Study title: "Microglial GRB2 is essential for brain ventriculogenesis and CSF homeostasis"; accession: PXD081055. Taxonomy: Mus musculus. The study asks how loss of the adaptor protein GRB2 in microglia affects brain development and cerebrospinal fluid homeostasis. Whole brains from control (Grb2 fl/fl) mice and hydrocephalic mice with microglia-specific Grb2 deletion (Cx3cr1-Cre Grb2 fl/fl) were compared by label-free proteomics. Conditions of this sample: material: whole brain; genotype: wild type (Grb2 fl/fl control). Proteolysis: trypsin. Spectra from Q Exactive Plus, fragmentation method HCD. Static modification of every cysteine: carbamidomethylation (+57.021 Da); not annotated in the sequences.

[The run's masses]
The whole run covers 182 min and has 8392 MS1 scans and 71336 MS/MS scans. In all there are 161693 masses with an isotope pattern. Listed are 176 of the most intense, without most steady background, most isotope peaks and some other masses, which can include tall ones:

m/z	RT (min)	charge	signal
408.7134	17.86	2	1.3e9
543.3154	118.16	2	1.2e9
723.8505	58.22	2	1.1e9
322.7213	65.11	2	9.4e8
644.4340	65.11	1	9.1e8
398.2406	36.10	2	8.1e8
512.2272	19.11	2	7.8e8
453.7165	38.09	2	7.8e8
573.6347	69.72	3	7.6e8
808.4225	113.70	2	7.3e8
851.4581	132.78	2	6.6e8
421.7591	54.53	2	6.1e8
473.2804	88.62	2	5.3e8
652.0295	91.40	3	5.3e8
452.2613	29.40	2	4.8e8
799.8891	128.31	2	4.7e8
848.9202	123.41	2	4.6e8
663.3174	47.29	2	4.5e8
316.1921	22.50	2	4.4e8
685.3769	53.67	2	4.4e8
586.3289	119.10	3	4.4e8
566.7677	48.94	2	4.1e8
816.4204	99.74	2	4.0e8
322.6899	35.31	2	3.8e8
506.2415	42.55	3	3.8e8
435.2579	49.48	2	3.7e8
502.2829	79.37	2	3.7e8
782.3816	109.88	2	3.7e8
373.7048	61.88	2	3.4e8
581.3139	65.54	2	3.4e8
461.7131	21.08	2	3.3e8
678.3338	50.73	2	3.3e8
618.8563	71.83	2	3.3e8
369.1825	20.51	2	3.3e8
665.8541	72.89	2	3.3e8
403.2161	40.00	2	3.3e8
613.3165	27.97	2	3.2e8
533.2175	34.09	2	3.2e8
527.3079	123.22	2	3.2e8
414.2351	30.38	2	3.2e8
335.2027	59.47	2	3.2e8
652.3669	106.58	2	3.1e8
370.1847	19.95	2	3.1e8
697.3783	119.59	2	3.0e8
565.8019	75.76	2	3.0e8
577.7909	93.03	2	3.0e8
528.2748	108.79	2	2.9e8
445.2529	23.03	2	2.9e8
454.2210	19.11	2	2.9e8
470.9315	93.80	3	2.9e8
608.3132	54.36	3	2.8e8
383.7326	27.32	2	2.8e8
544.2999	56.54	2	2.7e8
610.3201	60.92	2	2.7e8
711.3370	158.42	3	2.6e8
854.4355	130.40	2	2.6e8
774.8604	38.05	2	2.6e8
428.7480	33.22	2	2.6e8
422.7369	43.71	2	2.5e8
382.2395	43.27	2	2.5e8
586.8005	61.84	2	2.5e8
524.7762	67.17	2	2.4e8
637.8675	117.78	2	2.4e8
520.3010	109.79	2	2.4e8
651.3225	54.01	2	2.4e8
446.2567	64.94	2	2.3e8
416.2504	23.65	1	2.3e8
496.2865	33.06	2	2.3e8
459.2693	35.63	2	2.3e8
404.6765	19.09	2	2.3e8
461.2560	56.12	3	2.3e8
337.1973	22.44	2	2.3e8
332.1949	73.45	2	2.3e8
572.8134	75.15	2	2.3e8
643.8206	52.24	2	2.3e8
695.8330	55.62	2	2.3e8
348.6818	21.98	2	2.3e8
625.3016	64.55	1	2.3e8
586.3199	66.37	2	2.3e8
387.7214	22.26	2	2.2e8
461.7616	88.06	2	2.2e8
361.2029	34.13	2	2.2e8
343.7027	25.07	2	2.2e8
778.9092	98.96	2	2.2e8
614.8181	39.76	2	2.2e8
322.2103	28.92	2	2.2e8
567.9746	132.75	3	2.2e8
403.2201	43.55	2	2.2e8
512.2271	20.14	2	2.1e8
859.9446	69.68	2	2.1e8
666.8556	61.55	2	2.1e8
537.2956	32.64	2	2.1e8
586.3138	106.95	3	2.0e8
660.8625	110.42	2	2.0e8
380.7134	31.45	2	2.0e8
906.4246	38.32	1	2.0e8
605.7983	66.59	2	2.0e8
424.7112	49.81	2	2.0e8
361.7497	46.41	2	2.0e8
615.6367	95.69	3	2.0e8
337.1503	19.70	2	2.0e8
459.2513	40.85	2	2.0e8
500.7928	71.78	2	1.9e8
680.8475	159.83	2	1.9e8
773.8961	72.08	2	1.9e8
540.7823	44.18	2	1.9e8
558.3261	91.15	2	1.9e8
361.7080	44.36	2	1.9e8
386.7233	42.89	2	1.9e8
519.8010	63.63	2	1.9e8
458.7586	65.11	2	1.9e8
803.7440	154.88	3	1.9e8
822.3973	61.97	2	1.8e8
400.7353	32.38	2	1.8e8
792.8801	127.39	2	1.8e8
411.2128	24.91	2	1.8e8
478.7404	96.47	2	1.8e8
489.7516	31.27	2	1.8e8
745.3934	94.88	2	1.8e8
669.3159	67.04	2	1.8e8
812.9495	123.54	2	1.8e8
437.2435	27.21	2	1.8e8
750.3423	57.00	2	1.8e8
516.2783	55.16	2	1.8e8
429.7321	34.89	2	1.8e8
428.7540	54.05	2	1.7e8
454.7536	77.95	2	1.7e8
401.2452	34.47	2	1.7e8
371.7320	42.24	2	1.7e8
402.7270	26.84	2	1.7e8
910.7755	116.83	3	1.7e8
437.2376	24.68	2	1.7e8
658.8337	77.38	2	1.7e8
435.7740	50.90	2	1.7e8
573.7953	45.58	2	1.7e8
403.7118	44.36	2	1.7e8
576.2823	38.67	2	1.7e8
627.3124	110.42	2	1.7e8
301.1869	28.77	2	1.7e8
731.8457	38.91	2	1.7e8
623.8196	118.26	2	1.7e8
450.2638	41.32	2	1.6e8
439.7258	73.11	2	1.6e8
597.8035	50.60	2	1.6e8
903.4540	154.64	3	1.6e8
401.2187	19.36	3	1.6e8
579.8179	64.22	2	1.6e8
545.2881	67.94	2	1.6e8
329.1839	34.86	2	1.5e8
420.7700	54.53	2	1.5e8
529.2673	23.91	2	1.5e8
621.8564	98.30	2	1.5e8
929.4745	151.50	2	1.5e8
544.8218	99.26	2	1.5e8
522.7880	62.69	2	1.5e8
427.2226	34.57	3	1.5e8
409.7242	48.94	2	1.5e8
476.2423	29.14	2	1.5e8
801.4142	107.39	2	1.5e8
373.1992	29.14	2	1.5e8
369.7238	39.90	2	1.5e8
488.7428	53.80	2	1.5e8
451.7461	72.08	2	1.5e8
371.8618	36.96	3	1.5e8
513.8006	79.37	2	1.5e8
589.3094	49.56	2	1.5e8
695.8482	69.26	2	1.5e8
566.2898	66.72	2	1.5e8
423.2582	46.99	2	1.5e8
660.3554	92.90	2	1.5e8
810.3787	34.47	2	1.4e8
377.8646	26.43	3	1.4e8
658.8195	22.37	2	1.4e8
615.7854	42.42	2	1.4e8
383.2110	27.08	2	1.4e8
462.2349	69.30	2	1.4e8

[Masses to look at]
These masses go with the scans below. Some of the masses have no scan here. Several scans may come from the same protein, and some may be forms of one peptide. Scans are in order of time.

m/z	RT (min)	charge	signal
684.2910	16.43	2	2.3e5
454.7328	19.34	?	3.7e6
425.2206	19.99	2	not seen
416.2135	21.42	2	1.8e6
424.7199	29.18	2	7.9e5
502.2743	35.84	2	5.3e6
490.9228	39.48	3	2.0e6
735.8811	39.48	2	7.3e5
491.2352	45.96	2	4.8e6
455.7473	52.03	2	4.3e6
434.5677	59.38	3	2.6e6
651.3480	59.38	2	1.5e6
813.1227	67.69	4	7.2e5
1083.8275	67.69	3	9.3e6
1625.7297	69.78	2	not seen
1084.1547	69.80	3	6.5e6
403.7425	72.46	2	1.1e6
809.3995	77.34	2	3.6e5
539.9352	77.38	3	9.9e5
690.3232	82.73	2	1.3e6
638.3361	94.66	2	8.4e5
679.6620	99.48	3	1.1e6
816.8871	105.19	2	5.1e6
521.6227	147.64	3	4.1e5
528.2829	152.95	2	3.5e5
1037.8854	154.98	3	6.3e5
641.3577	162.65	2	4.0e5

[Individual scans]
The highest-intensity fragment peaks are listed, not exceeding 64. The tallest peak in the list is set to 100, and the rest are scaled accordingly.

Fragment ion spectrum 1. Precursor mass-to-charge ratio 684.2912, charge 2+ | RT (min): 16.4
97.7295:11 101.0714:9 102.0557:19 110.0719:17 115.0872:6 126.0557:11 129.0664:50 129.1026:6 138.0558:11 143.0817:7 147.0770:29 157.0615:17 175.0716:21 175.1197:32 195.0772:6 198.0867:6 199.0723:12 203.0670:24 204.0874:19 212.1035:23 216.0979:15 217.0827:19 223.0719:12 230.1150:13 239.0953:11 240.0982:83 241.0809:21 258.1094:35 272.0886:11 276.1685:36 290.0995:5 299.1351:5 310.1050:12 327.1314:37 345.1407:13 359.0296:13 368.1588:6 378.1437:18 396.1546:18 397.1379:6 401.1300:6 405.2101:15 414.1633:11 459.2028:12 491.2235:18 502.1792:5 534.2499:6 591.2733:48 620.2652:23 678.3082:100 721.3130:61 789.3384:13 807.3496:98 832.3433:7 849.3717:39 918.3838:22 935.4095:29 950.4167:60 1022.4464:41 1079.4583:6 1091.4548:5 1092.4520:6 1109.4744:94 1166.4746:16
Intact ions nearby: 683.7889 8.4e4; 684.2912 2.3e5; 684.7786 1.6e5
Potential peptides:
1. EQSSQESGEETR at M+1 | almost certain
Peak assignments:
175.1197	y1
276.1685	y2
405.2101	y3
534.2499	y4
591.2733	y5
678.3082	y6
807.3496	y7
935.4095	y8
1022.4464	y9
1109.4744	y10
258.1094	b2
345.1407	b3
789.3384	y7-H2O
918.3838	y8-NH3
459.2028	y8-H2O 2+
1091.4548	y10-H2O
1092.4520	y10-NH3
240.0982	b2-H2O
241.0809	b2-NH3
327.1314	b3-H2O
414.1633	b4-H2O
102.0557	a1
230.1150	a2
147.0770	int SS-CO
157.0615	int SS-H2O
175.0716	int SS
198.0867	int QS-H2O
199.0723	int ES-H2O
216.0979	int QS
217.0827	int ES
101.0714	Q immonium

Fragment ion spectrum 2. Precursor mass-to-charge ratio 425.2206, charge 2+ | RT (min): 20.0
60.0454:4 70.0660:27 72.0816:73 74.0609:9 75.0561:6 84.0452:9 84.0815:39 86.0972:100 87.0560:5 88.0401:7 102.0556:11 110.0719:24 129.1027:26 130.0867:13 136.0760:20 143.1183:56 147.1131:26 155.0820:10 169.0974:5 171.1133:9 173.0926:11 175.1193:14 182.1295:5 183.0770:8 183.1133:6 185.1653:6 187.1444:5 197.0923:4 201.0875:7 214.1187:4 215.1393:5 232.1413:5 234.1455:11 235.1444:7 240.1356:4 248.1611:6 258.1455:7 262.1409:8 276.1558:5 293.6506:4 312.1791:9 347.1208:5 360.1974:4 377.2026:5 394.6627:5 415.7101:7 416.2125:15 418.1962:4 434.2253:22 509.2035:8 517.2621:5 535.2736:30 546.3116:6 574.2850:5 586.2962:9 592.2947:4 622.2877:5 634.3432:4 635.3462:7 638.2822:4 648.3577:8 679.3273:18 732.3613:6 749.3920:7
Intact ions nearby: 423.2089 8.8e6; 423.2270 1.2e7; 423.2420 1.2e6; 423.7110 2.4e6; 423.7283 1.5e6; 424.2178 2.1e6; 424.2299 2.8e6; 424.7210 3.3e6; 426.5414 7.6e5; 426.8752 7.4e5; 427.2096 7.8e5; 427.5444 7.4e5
Potential peptides:
1. QSVTASEK | almost certain
Peak assignments:
147.1131	y1
276.1558	y2
434.2253	y4
535.2736	y5
634.3432	y6
416.2125	b4
574.2850	b6
129.1027	y1-H2O
130.0867	y1-NH3
258.1455	y2-H2O
517.2621	y5-H2O
60.0454	S immonium
72.0816	V immonium
74.0609	T immonium
84.0452	E-H2O immonium
84.0815	K-NH3 immonium
102.0556	E immonium

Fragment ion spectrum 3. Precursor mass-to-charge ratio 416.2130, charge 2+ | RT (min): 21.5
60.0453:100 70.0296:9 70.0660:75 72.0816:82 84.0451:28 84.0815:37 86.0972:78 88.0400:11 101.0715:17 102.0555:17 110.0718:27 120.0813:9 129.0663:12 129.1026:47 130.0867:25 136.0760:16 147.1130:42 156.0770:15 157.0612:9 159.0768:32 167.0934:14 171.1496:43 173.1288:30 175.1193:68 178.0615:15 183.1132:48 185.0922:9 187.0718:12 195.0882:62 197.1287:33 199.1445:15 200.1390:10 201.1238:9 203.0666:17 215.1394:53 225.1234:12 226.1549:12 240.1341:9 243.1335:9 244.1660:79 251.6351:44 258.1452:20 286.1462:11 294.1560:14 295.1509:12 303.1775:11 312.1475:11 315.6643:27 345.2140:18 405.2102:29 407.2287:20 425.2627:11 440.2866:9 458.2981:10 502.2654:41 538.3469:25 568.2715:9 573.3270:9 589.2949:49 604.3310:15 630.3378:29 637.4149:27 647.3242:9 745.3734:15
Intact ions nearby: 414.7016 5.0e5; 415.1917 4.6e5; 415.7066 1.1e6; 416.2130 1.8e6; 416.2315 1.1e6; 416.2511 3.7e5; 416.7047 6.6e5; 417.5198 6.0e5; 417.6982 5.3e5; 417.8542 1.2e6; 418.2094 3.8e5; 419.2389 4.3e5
Potential peptides:
1. SNGDLTPK | almost certain
Peak assignments:
147.1130	y1
244.1660	y2
345.2140	y3
458.2981	y4
573.3270	y5
129.1026	y1-H2O
130.0867	y1-NH3
226.1549	y2-H2O
440.2866	y4-H2O
60.0453	a1
70.0660	P immonium
84.0815	K-NH3 immonium
86.0972	L/I immonium
88.0400	D immonium

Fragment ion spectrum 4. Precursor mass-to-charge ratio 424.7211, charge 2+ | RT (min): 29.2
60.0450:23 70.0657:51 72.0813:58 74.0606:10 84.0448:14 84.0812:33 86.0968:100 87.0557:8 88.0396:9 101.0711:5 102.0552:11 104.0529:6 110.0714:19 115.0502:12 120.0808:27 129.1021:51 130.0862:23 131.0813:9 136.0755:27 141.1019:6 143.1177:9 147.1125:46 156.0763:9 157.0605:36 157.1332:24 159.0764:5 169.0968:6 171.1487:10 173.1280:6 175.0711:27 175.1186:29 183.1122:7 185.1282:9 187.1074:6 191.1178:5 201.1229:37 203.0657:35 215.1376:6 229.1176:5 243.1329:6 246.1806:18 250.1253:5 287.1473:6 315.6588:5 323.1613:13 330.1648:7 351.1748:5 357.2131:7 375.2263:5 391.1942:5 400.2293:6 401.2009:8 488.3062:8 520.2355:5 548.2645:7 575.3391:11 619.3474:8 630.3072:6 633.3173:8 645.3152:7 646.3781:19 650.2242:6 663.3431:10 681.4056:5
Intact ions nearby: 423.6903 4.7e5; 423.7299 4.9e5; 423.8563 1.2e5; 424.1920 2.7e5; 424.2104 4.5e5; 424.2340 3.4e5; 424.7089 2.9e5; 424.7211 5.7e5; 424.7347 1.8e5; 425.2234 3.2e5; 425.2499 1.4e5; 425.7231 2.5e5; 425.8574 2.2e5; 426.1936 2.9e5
Potential peptides:
1. SDASLEVK | almost certain
Peak assignments:
147.1125	y1
246.1806	y2
375.2263	y3
488.3062	y4
575.3391	y5
646.3781	y6
203.0657	b2
129.1021	y1-H2O
130.0862	y1-NH3
357.2131	y3-H2O
60.0450	a1
175.0711	a2
330.1648	int SLE
401.2009	int ASLE
72.0813	V immonium
84.0448	E-H2O immonium
84.0812	K-NH3 immonium
86.0968	L/I immonium
88.0396	D immonium
102.0552	E immonium

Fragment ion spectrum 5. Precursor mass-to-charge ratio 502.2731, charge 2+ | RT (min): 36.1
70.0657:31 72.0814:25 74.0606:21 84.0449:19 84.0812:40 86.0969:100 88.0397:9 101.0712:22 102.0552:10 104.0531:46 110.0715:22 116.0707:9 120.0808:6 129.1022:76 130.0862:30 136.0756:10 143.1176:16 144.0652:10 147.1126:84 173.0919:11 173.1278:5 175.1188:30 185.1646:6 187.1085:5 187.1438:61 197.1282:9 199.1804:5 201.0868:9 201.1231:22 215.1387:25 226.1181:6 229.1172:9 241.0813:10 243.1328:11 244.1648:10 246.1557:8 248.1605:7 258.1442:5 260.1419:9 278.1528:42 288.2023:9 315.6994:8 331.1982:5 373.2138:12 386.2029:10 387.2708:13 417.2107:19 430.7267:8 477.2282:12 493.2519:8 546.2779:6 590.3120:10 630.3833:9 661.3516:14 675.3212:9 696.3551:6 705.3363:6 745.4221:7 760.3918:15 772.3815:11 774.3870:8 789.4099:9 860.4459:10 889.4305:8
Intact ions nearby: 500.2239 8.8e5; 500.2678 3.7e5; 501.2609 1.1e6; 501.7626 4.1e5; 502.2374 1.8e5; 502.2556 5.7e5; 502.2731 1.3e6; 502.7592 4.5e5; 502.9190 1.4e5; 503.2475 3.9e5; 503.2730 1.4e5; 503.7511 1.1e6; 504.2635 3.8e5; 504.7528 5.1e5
Potential peptides:
1. TLQALSNEK | almost certain
Peak assignments:
147.1126	y1
477.2282	y4
590.3120	y5
661.3516	y6
789.4099	y7
215.1387	b2
129.1022	y1-H2O
130.0862	y1-NH3
258.1442	y2-H2O
772.3815	y7-NH3
386.2029	y7-H2O 2+
197.1282	b2-H2O
74.0606	a1
187.1438	a2
84.0449	E-H2O immonium
84.0812	K-NH3 immonium
86.0969	L/I immonium
101.0712	Q immonium
102.0552	E immonium

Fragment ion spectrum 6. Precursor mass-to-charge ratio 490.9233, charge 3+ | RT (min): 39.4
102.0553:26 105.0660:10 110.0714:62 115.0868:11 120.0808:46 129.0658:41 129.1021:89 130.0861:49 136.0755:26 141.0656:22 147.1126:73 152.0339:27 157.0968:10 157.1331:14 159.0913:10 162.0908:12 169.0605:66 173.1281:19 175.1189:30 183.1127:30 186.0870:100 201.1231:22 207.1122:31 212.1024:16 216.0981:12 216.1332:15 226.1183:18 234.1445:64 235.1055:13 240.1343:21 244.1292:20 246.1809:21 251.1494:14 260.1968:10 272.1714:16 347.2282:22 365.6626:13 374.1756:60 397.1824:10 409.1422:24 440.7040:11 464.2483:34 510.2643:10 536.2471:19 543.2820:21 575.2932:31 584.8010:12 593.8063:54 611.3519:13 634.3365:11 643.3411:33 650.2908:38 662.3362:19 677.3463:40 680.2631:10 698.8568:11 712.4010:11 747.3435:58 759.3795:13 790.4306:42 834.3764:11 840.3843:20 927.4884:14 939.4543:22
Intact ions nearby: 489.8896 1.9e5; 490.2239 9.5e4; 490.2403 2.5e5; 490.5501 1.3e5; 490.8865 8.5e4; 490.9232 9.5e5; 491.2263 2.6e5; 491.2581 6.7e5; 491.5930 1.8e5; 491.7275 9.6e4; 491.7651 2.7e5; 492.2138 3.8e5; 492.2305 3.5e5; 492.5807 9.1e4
Potential peptides:
1. GQVTGTHLTNDISK | almost certain
Peak assignments:
147.1126	y1
234.1445	y2
347.2282	y3
677.3463	y6
790.4306	y7
927.4884	y8
464.2483	y8 2+
543.2820	y10 2+
593.8063	y11 2+
643.3411	y12 2+
186.0870	b2
129.1021	y1-H2O
130.0861	y1-NH3
216.1332	y2-H2O
584.8010	y11-H2O 2+
634.3365	y12-H2O 2+
698.8568	y13-NH3 2+
169.0605	b2-NH3
173.1281	int VT-CO
183.1127	int VT-H2O
201.1231	int VT
216.0981	int TN
251.1494	int HL
397.1824	int TGTH
110.0714	H immonium

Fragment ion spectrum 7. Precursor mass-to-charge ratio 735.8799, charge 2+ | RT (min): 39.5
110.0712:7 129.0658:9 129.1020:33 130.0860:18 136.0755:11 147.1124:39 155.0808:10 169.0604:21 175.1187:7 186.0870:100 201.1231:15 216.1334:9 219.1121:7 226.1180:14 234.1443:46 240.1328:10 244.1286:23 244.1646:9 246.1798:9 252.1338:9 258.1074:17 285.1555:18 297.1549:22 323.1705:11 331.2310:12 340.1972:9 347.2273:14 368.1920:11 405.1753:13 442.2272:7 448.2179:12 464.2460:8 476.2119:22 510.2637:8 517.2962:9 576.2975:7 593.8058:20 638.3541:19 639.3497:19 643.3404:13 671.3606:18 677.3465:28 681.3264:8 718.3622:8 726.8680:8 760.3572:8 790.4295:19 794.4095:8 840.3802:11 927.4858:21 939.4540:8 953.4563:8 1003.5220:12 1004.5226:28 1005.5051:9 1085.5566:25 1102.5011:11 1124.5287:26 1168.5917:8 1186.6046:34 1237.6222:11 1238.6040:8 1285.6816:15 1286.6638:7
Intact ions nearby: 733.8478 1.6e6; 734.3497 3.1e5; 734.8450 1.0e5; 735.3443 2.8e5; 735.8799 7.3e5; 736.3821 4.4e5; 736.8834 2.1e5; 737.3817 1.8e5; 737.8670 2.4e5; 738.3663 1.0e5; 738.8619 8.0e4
Same neutral mass as scan 6, at another charge and at about the same time. The peaks in common include that scan's y2, y3, y6, y7, y8, y8 2+, y11 2+ and y12 2+.
Potential peptides:
1. GQVTGTHLTNDISK | almost certain
Peak assignments:
147.1124	y1
234.1443	y2
347.2273	y3
576.2975	y5
677.3465	y6
790.4295	y7
927.4858	y8
464.2460	y8 2+
1085.5566	y10
1186.6046	y11
593.8058	y11 2+
1285.6816	y12
643.3404	y12 2+
186.0870	b2
285.1555	b3
681.3264	b7
794.4095	b8
1124.5287	b11
1237.6222	b12
129.1020	y1-H2O
130.0860	y1-NH3
216.1334	y2-H2O
1168.5917	y11-H2O
169.0604	b2-NH3
368.1920	b4-H2O
726.8680	precursor-H2O 2+
201.1231	int VT
110.0712	H immonium

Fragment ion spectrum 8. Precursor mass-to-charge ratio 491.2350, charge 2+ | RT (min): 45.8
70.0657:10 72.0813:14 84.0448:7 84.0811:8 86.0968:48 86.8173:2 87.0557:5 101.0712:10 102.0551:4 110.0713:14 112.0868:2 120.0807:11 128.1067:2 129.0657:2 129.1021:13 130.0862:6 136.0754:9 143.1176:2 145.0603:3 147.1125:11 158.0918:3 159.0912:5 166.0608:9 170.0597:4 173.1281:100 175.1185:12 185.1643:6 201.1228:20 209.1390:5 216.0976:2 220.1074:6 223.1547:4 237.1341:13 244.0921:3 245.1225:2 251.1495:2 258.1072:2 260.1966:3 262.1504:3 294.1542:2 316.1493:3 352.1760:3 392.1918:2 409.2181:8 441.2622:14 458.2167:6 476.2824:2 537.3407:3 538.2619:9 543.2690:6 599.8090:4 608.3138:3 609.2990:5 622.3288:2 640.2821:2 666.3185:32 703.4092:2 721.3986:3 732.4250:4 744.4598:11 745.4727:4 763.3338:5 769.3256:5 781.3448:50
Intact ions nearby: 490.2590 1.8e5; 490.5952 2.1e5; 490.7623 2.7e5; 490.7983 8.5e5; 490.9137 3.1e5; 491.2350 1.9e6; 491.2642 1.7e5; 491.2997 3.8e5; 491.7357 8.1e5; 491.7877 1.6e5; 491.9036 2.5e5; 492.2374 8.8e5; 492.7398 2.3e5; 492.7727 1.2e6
Potential peptides:
1. SLDGAEFSR | almost certain
Peak assignments:
175.1185	y1
262.1504	y2
409.2181	y3
538.2619	y4
609.2990	y5
666.3185	y6
781.3448	y7
201.1228	b2
316.1493	b3
158.0918	y1-NH3
245.1225	y2-NH3
392.1918	y3-NH3
763.3338	y7-H2O
173.1281	a2
101.0712	int GA-CO
129.0657	int GA
244.0921	int DGA
258.1072	int GAE
84.0448	E-H2O immonium
86.0968	L/I immonium
102.0551	E immonium
112.0868	R-NH3 immonium
120.0807	F immonium

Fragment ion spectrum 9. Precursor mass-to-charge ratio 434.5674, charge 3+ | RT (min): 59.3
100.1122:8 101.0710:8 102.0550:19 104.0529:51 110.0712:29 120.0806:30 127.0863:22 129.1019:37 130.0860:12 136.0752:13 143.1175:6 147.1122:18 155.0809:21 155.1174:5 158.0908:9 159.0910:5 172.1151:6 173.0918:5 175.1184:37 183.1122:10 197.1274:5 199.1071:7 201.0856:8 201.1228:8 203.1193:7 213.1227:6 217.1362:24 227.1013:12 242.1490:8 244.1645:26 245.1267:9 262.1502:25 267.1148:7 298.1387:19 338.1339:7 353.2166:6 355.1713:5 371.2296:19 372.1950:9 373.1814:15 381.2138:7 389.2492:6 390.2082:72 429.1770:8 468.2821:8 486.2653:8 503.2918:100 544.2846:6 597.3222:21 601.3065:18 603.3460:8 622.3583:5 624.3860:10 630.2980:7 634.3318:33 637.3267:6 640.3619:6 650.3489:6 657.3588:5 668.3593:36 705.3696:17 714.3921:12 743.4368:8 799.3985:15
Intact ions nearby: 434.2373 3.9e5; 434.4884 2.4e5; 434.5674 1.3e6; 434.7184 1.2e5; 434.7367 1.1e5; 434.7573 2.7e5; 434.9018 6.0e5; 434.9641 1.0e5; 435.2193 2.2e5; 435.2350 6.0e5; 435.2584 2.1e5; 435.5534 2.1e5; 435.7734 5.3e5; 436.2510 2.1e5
Potential peptides:
1. KIEPEAMLQSR | almost certain
Peak assignments:
175.1184	y1
262.1502	y2
390.2082	y3
503.2918	y4
634.3318	y5
705.3696	y6
371.2296	b3
468.2821	b4
597.3222	b5
668.3593	b6
799.3985	b7
158.0908	y1-NH3
245.1267	y2-NH3
372.1950	y3-H2O
373.1814	y3-NH3
486.2653	y4-NH3
353.2166	b3-H2O
650.3489	b6-H2O
640.3619	a6
173.0918	int EA-CO
199.1071	int EP-CO
201.0856	int EA
227.1013	int EP
242.1490	int LQ
298.1387	int PEA
429.1770	int PEAM
101.0710	Q immonium
102.0550	E immonium
104.0529	M immonium

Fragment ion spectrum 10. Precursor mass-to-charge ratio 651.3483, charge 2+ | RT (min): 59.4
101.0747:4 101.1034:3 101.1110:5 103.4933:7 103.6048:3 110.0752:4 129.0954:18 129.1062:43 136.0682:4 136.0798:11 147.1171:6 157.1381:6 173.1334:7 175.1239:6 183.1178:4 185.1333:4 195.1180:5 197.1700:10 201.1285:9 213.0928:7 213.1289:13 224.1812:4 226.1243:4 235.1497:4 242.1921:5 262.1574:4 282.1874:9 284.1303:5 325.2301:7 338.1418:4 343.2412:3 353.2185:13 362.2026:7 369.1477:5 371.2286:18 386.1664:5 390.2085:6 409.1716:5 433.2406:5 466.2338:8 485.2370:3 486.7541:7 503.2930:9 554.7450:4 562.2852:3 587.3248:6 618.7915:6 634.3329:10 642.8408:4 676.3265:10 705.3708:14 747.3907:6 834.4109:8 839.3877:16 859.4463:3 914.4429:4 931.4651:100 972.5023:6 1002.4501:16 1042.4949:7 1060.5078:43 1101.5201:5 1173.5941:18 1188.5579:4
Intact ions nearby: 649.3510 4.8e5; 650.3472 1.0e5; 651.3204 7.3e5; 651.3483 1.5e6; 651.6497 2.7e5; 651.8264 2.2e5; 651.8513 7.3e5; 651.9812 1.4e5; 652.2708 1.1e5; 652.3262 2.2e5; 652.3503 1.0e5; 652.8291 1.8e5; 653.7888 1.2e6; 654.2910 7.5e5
Same neutral mass as scan 9, at another charge and at about the same time. Recurring here: that scan's b3, y3, y4, y5 and y6.
Potential peptides:
1. KIEPEAMLQSR | almost certain
Peak assignments:
390.2085	y3
503.2930	y4
634.3329	y5
705.3708	y6
834.4109	y7
931.4651	y8
466.2338	y8 2+
1060.5078	y9
1173.5941	y10
371.2286	b3
914.4429	y8-NH3
1042.4949	y9-H2O
353.2185	b3-H2O
Further peaks fit a co-eluting peptide: ISVYYNEATGGK/2 at m/z 651.32, with y4 362.2026, y5 433.2406, y6 562.2852, y7 676.3265, y8 839.3877, y9 1002.4501, y10 1101.5201, y11 1188.5579

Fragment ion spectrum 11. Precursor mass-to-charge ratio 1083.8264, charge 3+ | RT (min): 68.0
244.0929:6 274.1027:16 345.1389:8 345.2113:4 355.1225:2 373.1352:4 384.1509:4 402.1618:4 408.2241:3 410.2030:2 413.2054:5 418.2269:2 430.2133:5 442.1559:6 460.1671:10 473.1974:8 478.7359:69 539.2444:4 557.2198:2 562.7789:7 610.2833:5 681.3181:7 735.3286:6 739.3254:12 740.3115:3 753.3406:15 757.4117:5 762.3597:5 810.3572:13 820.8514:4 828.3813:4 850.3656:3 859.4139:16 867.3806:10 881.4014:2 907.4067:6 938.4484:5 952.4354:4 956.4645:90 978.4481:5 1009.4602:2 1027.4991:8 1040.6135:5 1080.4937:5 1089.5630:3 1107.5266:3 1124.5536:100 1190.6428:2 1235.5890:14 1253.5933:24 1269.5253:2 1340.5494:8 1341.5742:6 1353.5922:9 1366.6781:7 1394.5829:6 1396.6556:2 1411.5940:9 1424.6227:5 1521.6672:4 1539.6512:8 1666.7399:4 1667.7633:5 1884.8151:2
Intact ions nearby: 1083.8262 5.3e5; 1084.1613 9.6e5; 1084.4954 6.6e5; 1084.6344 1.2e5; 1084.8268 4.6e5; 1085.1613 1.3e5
Potential peptides:
1. GEGESPPVNGTDEAAGATGDAIEPAPPSQEAEAK | almost certain
Peak assignments:
418.2269	y4
762.3597	y7
859.4139	y8
430.2133	y8 2+
956.4645	y9
478.7359	y9 2+
1027.4991	y10
1124.5536	y11
562.7789	y11 2+
1253.5933	y12
1366.6781	y13
244.0929	b3
373.1352	b4
460.1671	b5
557.2198	b6
753.3406	b8
867.3806	b9
1269.5253	b13
1340.5494	b14
1411.5940	b15
1539.6512	b17
938.4484	y9-H2O
1107.5266	y11-NH3
1235.5890	y12-H2O
355.1225	b4-H2O
442.1559	b5-H2O
735.3286	b8-H2O
850.3656	b9-NH3
1394.5829	b15-NH3
345.1389	a4
274.1027	int GES
408.2241	int PPVN
410.2030	int PPSQ
539.2444	int PPSQE
610.2833	int PPSQEA

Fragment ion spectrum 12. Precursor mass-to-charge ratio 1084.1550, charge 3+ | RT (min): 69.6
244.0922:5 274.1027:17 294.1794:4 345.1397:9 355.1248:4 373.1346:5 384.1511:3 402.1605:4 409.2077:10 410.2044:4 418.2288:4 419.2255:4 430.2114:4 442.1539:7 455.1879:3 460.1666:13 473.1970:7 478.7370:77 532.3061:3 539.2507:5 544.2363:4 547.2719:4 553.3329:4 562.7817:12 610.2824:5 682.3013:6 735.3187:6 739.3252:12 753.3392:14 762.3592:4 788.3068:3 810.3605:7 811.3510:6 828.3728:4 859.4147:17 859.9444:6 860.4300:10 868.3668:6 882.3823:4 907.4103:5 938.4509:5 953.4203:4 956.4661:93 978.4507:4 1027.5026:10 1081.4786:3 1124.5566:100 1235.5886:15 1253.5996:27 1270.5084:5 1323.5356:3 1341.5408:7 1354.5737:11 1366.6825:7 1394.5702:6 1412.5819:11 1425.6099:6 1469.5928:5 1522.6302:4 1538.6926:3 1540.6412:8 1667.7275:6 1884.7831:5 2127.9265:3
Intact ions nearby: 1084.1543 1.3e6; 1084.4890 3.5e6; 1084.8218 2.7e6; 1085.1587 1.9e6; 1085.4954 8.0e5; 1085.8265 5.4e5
Against scan 11, the neutral mass is about 0.99 Da heavier. Shared peaks include that scan's y8 2+, y9, y9 2+, y10, y11, y11 2+, y12 and y13. Moved by the same mass: that scan's b9 to 868.3668, b13 to 1270.5084, b14 to 1341.5408, b15 to 1412.5819, b17 to 1540.6412.
Potential peptides:
1. GEGESPPVN(deam)GTDEAAGATGDAIEPAPPSQEAEAK | almost certain
Peak assignments:
418.2288	y4
547.2719	y5
762.3592	y7
859.4147	y8
430.2114	y8 2+
956.4661	y9
478.7370	y9 2+
1027.5026	y10
1124.5566	y11
562.7817	y11 2+
1253.5996	y12
1366.6825	y13
244.0922	b3
373.1346	b4
460.1666	b5
753.3392	b8
868.3668	b9
1270.5084	b13
1341.5408	b14
1412.5819	b15
1469.5928	b16
1540.6412	b17
1884.7831	b21
938.4509	y9-H2O
1235.5886	y12-H2O
355.1248	b4-H2O
442.1539	b5-H2O
1323.5356	b14-H2O
1394.5702	b15-H2O
1522.6302	b17-H2O
345.1397	a4
274.1027	int GES
294.1794	int PPV
409.2077	int PPVN(deam)
410.2044	int PPSQ
610.2824	int PPSQEA

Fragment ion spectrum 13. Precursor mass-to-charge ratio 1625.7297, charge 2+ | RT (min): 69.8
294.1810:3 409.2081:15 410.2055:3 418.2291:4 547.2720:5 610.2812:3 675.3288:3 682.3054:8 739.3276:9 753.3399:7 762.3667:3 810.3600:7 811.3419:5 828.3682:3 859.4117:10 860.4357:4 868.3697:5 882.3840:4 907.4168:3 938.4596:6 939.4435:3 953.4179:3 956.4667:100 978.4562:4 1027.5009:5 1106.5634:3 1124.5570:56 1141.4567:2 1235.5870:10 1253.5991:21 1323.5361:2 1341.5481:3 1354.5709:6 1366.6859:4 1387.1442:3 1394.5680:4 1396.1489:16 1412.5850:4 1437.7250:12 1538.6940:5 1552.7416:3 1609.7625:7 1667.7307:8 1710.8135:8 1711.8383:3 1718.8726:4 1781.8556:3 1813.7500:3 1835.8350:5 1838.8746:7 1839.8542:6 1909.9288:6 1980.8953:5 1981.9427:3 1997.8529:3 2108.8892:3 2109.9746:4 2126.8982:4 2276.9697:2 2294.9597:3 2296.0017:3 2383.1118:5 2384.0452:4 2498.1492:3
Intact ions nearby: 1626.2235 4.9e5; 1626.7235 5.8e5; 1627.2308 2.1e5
Same neutral mass as scan 12, in a different charge state and at about the same time. The peaks in common include that scan's y5, y7, y8, y9, y10, y11, y12 and y13.
Potential peptides:
1. GEGESPPVN(deam)GTDEAAGATGDAIEPAPPSQEAEAK | almost certain
Peak assignments:
418.2291	y4
547.2720	y5
675.3288	y6
762.3667	y7
859.4117	y8
956.4667	y9
1027.5009	y10
1124.5570	y11
1253.5991	y12
1366.6859	y13
1437.7250	y14
1552.7416	y15
1609.7625	y16
1710.8135	y17
1781.8556	y18
1838.8746	y19
1909.9288	y20
2109.9746	y22
2383.1118	y25
2498.1492	y26
1396.1489	y29 2+
753.3399	b8
868.3697	b9
1141.4567	b12
1341.5481	b14
1412.5850	b15
1813.7500	b20
1997.8529	b22
2126.8982	b23
2294.9597	b25
938.4596	y9-H2O
939.4435	y9-NH3
1106.5634	y11-H2O
1235.5870	y12-H2O
1387.1442	y29-H2O 2+
1323.5361	b14-H2O
1394.5680	b15-H2O
2108.8892	b23-H2O
2276.9697	b25-H2O
294.1810	int PPV
409.2081	int PPVN(deam)
410.2055	int PPSQ
610.2812	int PPSQEA

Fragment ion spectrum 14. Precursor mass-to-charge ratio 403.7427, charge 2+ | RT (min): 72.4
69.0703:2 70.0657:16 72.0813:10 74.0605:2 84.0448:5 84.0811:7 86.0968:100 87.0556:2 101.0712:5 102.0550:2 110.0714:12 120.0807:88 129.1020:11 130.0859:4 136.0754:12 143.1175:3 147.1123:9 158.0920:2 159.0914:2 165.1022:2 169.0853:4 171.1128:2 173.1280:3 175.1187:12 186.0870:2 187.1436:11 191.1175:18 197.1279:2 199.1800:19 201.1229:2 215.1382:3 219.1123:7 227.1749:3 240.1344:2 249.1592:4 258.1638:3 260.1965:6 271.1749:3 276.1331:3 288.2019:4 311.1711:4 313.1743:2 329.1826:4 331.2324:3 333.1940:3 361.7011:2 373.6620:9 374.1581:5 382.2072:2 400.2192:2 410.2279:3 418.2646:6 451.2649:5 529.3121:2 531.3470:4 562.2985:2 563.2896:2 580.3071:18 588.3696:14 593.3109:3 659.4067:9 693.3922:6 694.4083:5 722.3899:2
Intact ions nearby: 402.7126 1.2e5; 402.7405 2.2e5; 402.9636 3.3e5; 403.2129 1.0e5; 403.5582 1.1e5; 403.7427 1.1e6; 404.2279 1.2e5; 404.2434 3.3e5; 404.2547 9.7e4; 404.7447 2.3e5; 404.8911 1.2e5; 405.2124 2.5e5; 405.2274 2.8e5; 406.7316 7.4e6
Potential peptides:
1. FAGISALK | almost certain
Peak assignments:
147.1123	y1
260.1965	y2
331.2324	y3
418.2646	y4
531.3470	y5
588.3696	y6
659.4067	y7
219.1123	b2
276.1331	b3
129.1020	y1-H2O
130.0859	y1-NH3
201.1229	y4-NH3 2+
191.1175	a2
143.1175	int GI-CO
171.1128	int GI
329.1826	int AGIS
84.0811	K-NH3 immonium
86.0968	L/I immonium
120.0807	F immonium

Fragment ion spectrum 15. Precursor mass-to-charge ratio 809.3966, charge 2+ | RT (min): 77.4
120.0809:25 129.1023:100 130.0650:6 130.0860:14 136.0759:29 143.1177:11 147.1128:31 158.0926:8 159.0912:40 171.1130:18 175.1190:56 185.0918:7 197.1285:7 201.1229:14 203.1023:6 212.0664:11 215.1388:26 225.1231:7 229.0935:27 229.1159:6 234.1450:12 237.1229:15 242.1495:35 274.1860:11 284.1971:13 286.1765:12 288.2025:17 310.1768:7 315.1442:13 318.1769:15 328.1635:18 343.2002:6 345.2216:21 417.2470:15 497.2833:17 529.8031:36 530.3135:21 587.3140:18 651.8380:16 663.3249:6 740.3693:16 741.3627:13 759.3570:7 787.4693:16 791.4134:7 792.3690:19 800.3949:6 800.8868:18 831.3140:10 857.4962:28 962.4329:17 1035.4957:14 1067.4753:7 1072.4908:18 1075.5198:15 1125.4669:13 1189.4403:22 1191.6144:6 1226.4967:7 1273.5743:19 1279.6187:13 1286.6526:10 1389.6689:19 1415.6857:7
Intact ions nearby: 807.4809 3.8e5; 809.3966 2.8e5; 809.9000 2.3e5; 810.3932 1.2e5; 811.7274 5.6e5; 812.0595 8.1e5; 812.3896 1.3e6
Potential peptides:
1. WEEDRDTVIEGLR | almost certain
Peak assignments:
175.1190	y1
288.2025	y2
345.2216	y3
787.4693	y7
529.8031	y9 2+
587.3140	y10 2+
651.8380	y11 2+
831.3140	b6
1273.5743	b10
158.0926	y1-NH3
800.3949	precursor-H2O 2+
800.8868	precursor-NH3 2+
159.0912	W immonium
Further peaks fit a co-eluting peptide: VKDSDDVPMVLVGNK/2 at m/z 808.42, with y1 147.1128, y3 318.1769, b3 343.2002, y4 417.2470, b7 759.3570, y8 857.4962

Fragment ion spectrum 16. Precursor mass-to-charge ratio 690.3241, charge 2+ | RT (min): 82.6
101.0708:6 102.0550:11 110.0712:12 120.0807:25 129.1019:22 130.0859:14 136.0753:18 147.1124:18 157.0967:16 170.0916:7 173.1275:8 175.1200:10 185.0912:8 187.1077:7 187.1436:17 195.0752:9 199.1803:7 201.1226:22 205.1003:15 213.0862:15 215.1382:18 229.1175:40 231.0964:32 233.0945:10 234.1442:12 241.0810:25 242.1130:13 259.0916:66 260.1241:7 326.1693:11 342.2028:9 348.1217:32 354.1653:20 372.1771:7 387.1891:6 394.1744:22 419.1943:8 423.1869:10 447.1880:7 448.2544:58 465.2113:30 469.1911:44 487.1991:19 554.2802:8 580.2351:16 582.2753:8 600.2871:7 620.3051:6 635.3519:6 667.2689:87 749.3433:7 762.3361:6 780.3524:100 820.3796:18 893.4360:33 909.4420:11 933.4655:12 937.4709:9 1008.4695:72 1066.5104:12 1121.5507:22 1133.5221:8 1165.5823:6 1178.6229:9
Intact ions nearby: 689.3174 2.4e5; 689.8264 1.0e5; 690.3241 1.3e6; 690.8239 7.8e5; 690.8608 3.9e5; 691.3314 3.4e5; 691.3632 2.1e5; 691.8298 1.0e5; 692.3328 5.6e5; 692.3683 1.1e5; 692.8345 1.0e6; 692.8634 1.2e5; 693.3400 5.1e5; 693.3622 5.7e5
Potential peptides:
1. EEIDILSDACSK | almost certain
Peak assignments:
147.1124	y1
234.1442	y2
394.1744	y3
465.2113	y4
580.2351	y5
667.2689	y6
780.3524	y7
893.4360	y8
1008.4695	y9
1121.5507	y10
259.0916	b2
372.1771	b3
487.1991	b4
600.2871	b5
129.1019	y1-H2O
130.0859	y1-NH3
762.3361	y7-H2O
241.0810	b2-H2O
354.1653	b3-H2O
469.1911	b4-H2O
582.2753	b5-H2O
102.0550	a1
231.0964	a2
173.1275	int LS-CO
201.1226	int LS
229.1175	int ID
342.2028	int IDI
387.1891	int LSDA

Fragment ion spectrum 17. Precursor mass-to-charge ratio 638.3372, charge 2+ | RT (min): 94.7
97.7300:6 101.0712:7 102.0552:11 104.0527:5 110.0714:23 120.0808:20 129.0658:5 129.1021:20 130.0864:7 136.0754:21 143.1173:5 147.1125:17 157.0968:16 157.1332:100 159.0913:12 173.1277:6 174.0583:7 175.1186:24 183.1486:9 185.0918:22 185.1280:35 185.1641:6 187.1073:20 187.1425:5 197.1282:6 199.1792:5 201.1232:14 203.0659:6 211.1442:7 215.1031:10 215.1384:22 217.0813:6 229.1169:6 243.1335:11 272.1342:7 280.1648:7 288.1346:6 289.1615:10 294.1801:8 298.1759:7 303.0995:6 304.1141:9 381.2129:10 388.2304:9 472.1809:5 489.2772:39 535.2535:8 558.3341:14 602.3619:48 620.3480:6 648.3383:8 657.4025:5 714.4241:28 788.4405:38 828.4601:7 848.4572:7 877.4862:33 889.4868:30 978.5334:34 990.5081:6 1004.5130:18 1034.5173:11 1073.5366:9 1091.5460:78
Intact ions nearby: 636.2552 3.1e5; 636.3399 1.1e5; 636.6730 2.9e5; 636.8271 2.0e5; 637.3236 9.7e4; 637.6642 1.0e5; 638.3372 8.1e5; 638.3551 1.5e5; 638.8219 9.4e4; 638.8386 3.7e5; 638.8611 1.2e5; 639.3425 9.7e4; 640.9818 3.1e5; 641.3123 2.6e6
Potential peptides:
1. AISDTWLTVNR | almost certain
Peak assignments:
175.1186	y1
289.1615	y2
388.2304	y3
489.2772	y4
602.3619	y5
788.4405	y6
889.4868	y7
1004.5130	y8
1091.5460	y9
185.1280	b2
272.1342	y2-NH3
1073.5366	y9-H2O
157.1332	a2
173.1277	int IS-CO
187.1425	int LT-CO
197.1282	int LT-H2O
201.1232	int IS
203.0659	int SD
215.1384	int LT
217.0813	int DT
288.1346	int TW
304.1141	int SDT
159.0913	W immonium
Further peaks fit a co-eluting peptide: SPLTYGVGVLNR/2 at m/z 638.36, with b2 185.0918, b3 298.1759, y5 558.3341, y6 657.4025, y7 714.4241, y8 877.4862, y9 978.5334

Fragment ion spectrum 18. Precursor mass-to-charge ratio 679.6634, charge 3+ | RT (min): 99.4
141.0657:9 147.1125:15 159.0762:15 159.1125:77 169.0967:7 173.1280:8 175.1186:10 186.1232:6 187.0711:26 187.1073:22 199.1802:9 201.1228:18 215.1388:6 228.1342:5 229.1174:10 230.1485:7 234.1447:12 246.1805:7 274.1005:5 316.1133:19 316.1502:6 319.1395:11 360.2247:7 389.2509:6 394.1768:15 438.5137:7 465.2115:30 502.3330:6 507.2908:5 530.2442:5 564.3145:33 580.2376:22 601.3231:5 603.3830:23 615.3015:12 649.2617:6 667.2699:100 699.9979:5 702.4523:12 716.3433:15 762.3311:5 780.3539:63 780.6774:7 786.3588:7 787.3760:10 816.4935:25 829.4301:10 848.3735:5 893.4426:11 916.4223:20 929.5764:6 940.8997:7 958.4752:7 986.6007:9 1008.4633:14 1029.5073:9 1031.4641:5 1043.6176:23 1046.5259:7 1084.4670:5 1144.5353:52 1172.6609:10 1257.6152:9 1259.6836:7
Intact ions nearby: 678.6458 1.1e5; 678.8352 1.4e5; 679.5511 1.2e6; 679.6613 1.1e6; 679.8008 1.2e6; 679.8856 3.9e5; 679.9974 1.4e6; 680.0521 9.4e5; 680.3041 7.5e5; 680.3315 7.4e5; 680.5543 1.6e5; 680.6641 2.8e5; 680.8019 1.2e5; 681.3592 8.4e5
Relative to scan 16, this peptide measures about 657.33 Da heavier. Recurring here: scan 16's y2, y3, y4, y5, y6, y7, y8 and y9. Shifted by that mass: that scan's b2 to 916.4223 (b8 here), b3 to 1029.5073 (b9 here), b4 to 1144.5353 (b10 here), b5 to 1257.6152 (b11 here).
Potential peptides:
1. GEEITKEEIDILSDACSK | almost certain
Peak assignments:
147.1125	y1
234.1447	y2
394.1768	y3
465.2115	y4
580.2376	y5
667.2699	y6
780.3539	y7
893.4426	y8
1008.4633	y9
187.0711	b2
316.1133	b3
530.2442	b5
787.3760	b7
916.4223	b8
1029.5073	b9
1144.5353	b10
1257.6152	b11
649.2617	y6-H2O
159.0762	a2
173.1280	int LS-CO
201.1228	int LS
215.1388	int IT
229.1174	int ID
230.1485	int TK
274.1005	int SDA
316.1502	int LSD

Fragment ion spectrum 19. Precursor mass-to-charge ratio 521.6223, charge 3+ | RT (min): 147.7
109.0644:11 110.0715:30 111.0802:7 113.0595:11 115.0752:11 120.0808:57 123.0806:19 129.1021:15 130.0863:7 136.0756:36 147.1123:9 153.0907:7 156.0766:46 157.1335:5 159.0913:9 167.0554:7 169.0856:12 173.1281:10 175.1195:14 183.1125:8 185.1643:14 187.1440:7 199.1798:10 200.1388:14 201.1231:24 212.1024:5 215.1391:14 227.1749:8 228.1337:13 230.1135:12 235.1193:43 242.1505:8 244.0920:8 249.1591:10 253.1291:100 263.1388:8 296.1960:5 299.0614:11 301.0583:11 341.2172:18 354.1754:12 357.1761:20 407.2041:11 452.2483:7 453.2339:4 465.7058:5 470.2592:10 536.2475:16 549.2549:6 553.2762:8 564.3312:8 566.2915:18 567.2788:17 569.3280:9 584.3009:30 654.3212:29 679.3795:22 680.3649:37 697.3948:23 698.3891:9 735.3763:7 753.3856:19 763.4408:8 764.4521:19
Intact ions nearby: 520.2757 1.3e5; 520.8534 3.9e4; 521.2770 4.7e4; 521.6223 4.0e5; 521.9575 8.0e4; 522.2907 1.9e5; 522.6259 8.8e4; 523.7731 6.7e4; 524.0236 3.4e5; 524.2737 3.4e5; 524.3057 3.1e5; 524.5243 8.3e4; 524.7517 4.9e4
Potential peptides:
1. QDLINLLVTQATPH | almost certain
Peak assignments:
156.0766	y1
253.1291	y2
354.1754	y3
553.2762	y5
654.3212	y6
753.3856	y7
244.0920	b2
357.1761	b3
470.2592	b4
584.3009	b5
697.3948	b6
235.1193	y2-H2O
407.2041	y4-H2O
536.2475	y5-NH3
735.3763	y7-H2O
452.2483	b4-H2O
453.2339	b4-NH3
566.2915	b5-H2O
567.2788	b5-NH3
679.3795	b6-H2O
680.3649	b6-NH3
173.1281	int VT-CO
183.1125	int VT-H2O
199.1798	int LI-CO
200.1388	int IN-CO
201.1231	int VT
212.1024	int TQ-H2O
227.1749	int LI
228.1337	int IN
230.1135	int TQ
341.2172	int LIN
110.0715	H immonium

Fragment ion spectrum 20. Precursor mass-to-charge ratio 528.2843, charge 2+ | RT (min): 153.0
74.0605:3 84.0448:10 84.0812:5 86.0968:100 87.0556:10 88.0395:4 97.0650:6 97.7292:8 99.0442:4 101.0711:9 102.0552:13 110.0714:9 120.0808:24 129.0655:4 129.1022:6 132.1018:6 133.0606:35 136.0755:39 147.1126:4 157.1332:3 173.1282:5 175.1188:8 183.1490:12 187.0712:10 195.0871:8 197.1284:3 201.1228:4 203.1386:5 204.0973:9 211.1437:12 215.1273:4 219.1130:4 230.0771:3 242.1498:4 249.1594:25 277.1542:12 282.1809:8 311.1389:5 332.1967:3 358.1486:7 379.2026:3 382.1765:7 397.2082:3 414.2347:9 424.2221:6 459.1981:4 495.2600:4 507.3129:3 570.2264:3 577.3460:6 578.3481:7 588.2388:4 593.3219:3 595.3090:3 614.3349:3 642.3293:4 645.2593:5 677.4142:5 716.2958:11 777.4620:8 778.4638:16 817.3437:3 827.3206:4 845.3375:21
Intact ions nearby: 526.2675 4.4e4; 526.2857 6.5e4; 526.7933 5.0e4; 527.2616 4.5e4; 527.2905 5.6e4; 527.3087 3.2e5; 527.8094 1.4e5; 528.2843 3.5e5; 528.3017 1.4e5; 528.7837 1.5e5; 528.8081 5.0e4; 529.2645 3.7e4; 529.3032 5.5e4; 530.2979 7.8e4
Potential peptides:
1. IYFAFPLAN | almost certain
Peak assignments:
133.0606	y1
204.0973	y2
414.2347	y4
277.1542	b2
424.2221	b3
495.2600	b4
642.3293	b5
187.0712	y2-NH3
397.2082	y4-NH3
249.1594	a2
614.3349	a5
183.1490	int PL-CO
211.1437	int PL
219.1130	int FA
282.1809	int PLA
311.1389	int YF
382.1765	int YFA
86.0968	L/I immonium
87.0556	N immonium
120.0808	F immonium
136.0755	Y immonium

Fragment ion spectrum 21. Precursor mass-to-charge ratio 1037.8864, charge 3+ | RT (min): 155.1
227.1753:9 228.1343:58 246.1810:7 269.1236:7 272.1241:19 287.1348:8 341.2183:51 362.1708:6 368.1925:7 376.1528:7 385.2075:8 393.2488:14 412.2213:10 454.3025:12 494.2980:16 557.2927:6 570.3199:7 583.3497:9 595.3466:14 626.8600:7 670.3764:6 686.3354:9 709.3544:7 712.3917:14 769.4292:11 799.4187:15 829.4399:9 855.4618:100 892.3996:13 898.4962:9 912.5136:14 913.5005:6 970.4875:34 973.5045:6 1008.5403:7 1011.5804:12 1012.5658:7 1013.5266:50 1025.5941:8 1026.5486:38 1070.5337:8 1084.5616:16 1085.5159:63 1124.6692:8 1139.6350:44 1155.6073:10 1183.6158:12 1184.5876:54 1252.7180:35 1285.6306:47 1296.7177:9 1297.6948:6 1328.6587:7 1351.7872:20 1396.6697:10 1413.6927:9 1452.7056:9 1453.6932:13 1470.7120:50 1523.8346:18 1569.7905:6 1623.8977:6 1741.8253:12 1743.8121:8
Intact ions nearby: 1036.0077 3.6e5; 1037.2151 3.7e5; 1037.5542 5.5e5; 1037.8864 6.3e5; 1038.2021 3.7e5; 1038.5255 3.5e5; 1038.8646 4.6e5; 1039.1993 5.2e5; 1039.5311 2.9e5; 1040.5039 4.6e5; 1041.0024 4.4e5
Potential peptides: unassigned

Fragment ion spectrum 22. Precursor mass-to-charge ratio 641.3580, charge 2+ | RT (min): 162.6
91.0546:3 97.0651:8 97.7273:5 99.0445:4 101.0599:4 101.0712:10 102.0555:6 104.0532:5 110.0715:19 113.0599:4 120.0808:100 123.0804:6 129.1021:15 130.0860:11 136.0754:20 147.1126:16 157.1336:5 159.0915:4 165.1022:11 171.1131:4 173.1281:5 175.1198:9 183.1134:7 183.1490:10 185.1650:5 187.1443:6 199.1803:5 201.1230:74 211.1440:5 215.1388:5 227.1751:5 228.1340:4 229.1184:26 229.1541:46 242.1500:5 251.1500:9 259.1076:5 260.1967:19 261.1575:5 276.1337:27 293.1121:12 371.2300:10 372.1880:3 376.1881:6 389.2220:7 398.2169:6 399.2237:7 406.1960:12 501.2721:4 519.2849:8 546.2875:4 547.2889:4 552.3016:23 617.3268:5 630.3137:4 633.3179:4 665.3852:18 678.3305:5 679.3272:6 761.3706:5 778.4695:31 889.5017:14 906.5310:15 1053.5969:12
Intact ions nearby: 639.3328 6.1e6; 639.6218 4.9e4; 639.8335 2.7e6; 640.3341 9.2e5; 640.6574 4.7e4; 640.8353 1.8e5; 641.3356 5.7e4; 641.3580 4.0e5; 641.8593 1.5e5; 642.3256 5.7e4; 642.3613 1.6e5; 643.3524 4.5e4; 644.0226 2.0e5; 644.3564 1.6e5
Potential peptides:
1. DLFQLIYELK | almost certain
Peak assignments:
147.1126	y1
260.1967	y2
552.3016	y4
665.3852	y5
778.4695	y6
906.5310	y7
1053.5969	y8
229.1184	b2
376.1881	b3
617.3268	b5
129.1021	y1-H2O
130.0860	y1-NH3
371.2300	y3-H2O
889.5017	y7-NH3
201.1230	a2
199.1803	int LI-CO
227.1751	int LI
242.1500	int QL
261.1575	int LF
276.1337	int FQ
293.1121	int YE
406.1960	int IYE
101.0712	Q immonium
102.0555	E immonium
120.0808	F immonium
136.0754	Y immonium

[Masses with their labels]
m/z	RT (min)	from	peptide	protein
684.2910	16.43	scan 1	EQSSQESGEETR at M+1	Chgb
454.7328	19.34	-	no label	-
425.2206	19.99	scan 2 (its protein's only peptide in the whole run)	QSVTASEK	Tnfaip3 (rests on one peptide)
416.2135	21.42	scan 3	SNGDLTPK	Marcksl1
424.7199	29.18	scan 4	SDASLEVK	Map7d2
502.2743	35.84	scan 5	TLQALSNEK	Dcx
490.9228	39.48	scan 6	GQVTGTHLTNDISK	Nsdhl
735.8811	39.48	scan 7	GQVTGTHLTNDISK	Nsdhl
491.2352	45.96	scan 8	SLDGAEFSR	Epb41l1
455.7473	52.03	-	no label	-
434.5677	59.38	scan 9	KIEPEAMLQSR	Epb41l1
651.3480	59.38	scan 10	KIEPEAMLQSR	Epb41l1
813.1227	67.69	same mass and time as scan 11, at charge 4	GEGESPPVNGTDEAAGATGDAIEPAPPSQEAEAK	Marcksl1
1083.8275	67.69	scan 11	GEGESPPVNGTDEAAGATGDAIEPAPPSQEAEAK	Marcksl1
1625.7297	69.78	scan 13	GEGESPPVN(deam)GTDEAAGATGDAIEPAPPSQEAEAK	Marcksl1
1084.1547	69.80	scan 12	GEGESPPVN(deam)GTDEAAGATGDAIEPAPPSQEAEAK	Marcksl1
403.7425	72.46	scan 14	FAGISALK	Naxd
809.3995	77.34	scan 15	WEEDRDTVIEGLR	Agpat3
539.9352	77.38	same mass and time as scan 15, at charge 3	WEEDRDTVIEGLR	Agpat3
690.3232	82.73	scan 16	EEIDILSDACSK	Letm1
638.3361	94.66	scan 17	AISDTWLTVNR	Ica1
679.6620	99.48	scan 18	GEEITKEEIDILSDACSK	Letm1
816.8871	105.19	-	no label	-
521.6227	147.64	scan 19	QDLINLLVTQATPH	Pgap1
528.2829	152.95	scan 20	IYFAFPLAN	Pgap1
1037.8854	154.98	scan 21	no label	-
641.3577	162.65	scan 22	DLFQLIYELK	Dab1

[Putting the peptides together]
- Scans 3, 11, 12 and 13: 2 peptides of MARCKS-related protein (Marcksl1, P28667). These scans cover residues 36-77 of its 200 residues.
- Scans 8, 9 and 10: 2 peptides of Band 4.1-like protein 1 (Epb41l1, Q9Z2H5). These scans cover residues 430-438 and 709-719 of its 879 residues.
- Scans 16 and 18: 2 peptides of Mitochondrial proton/calcium exchanger protein (Letm1, Q9Z2I0). These scans cover residues 536-553 of its 738 residues.
- Scans 19 and 20: 2 peptides of GPI inositol-deacylase (Pgap1, Q3UUQ7). These scans cover residues 191-204 and 368-376 of its 922 residues.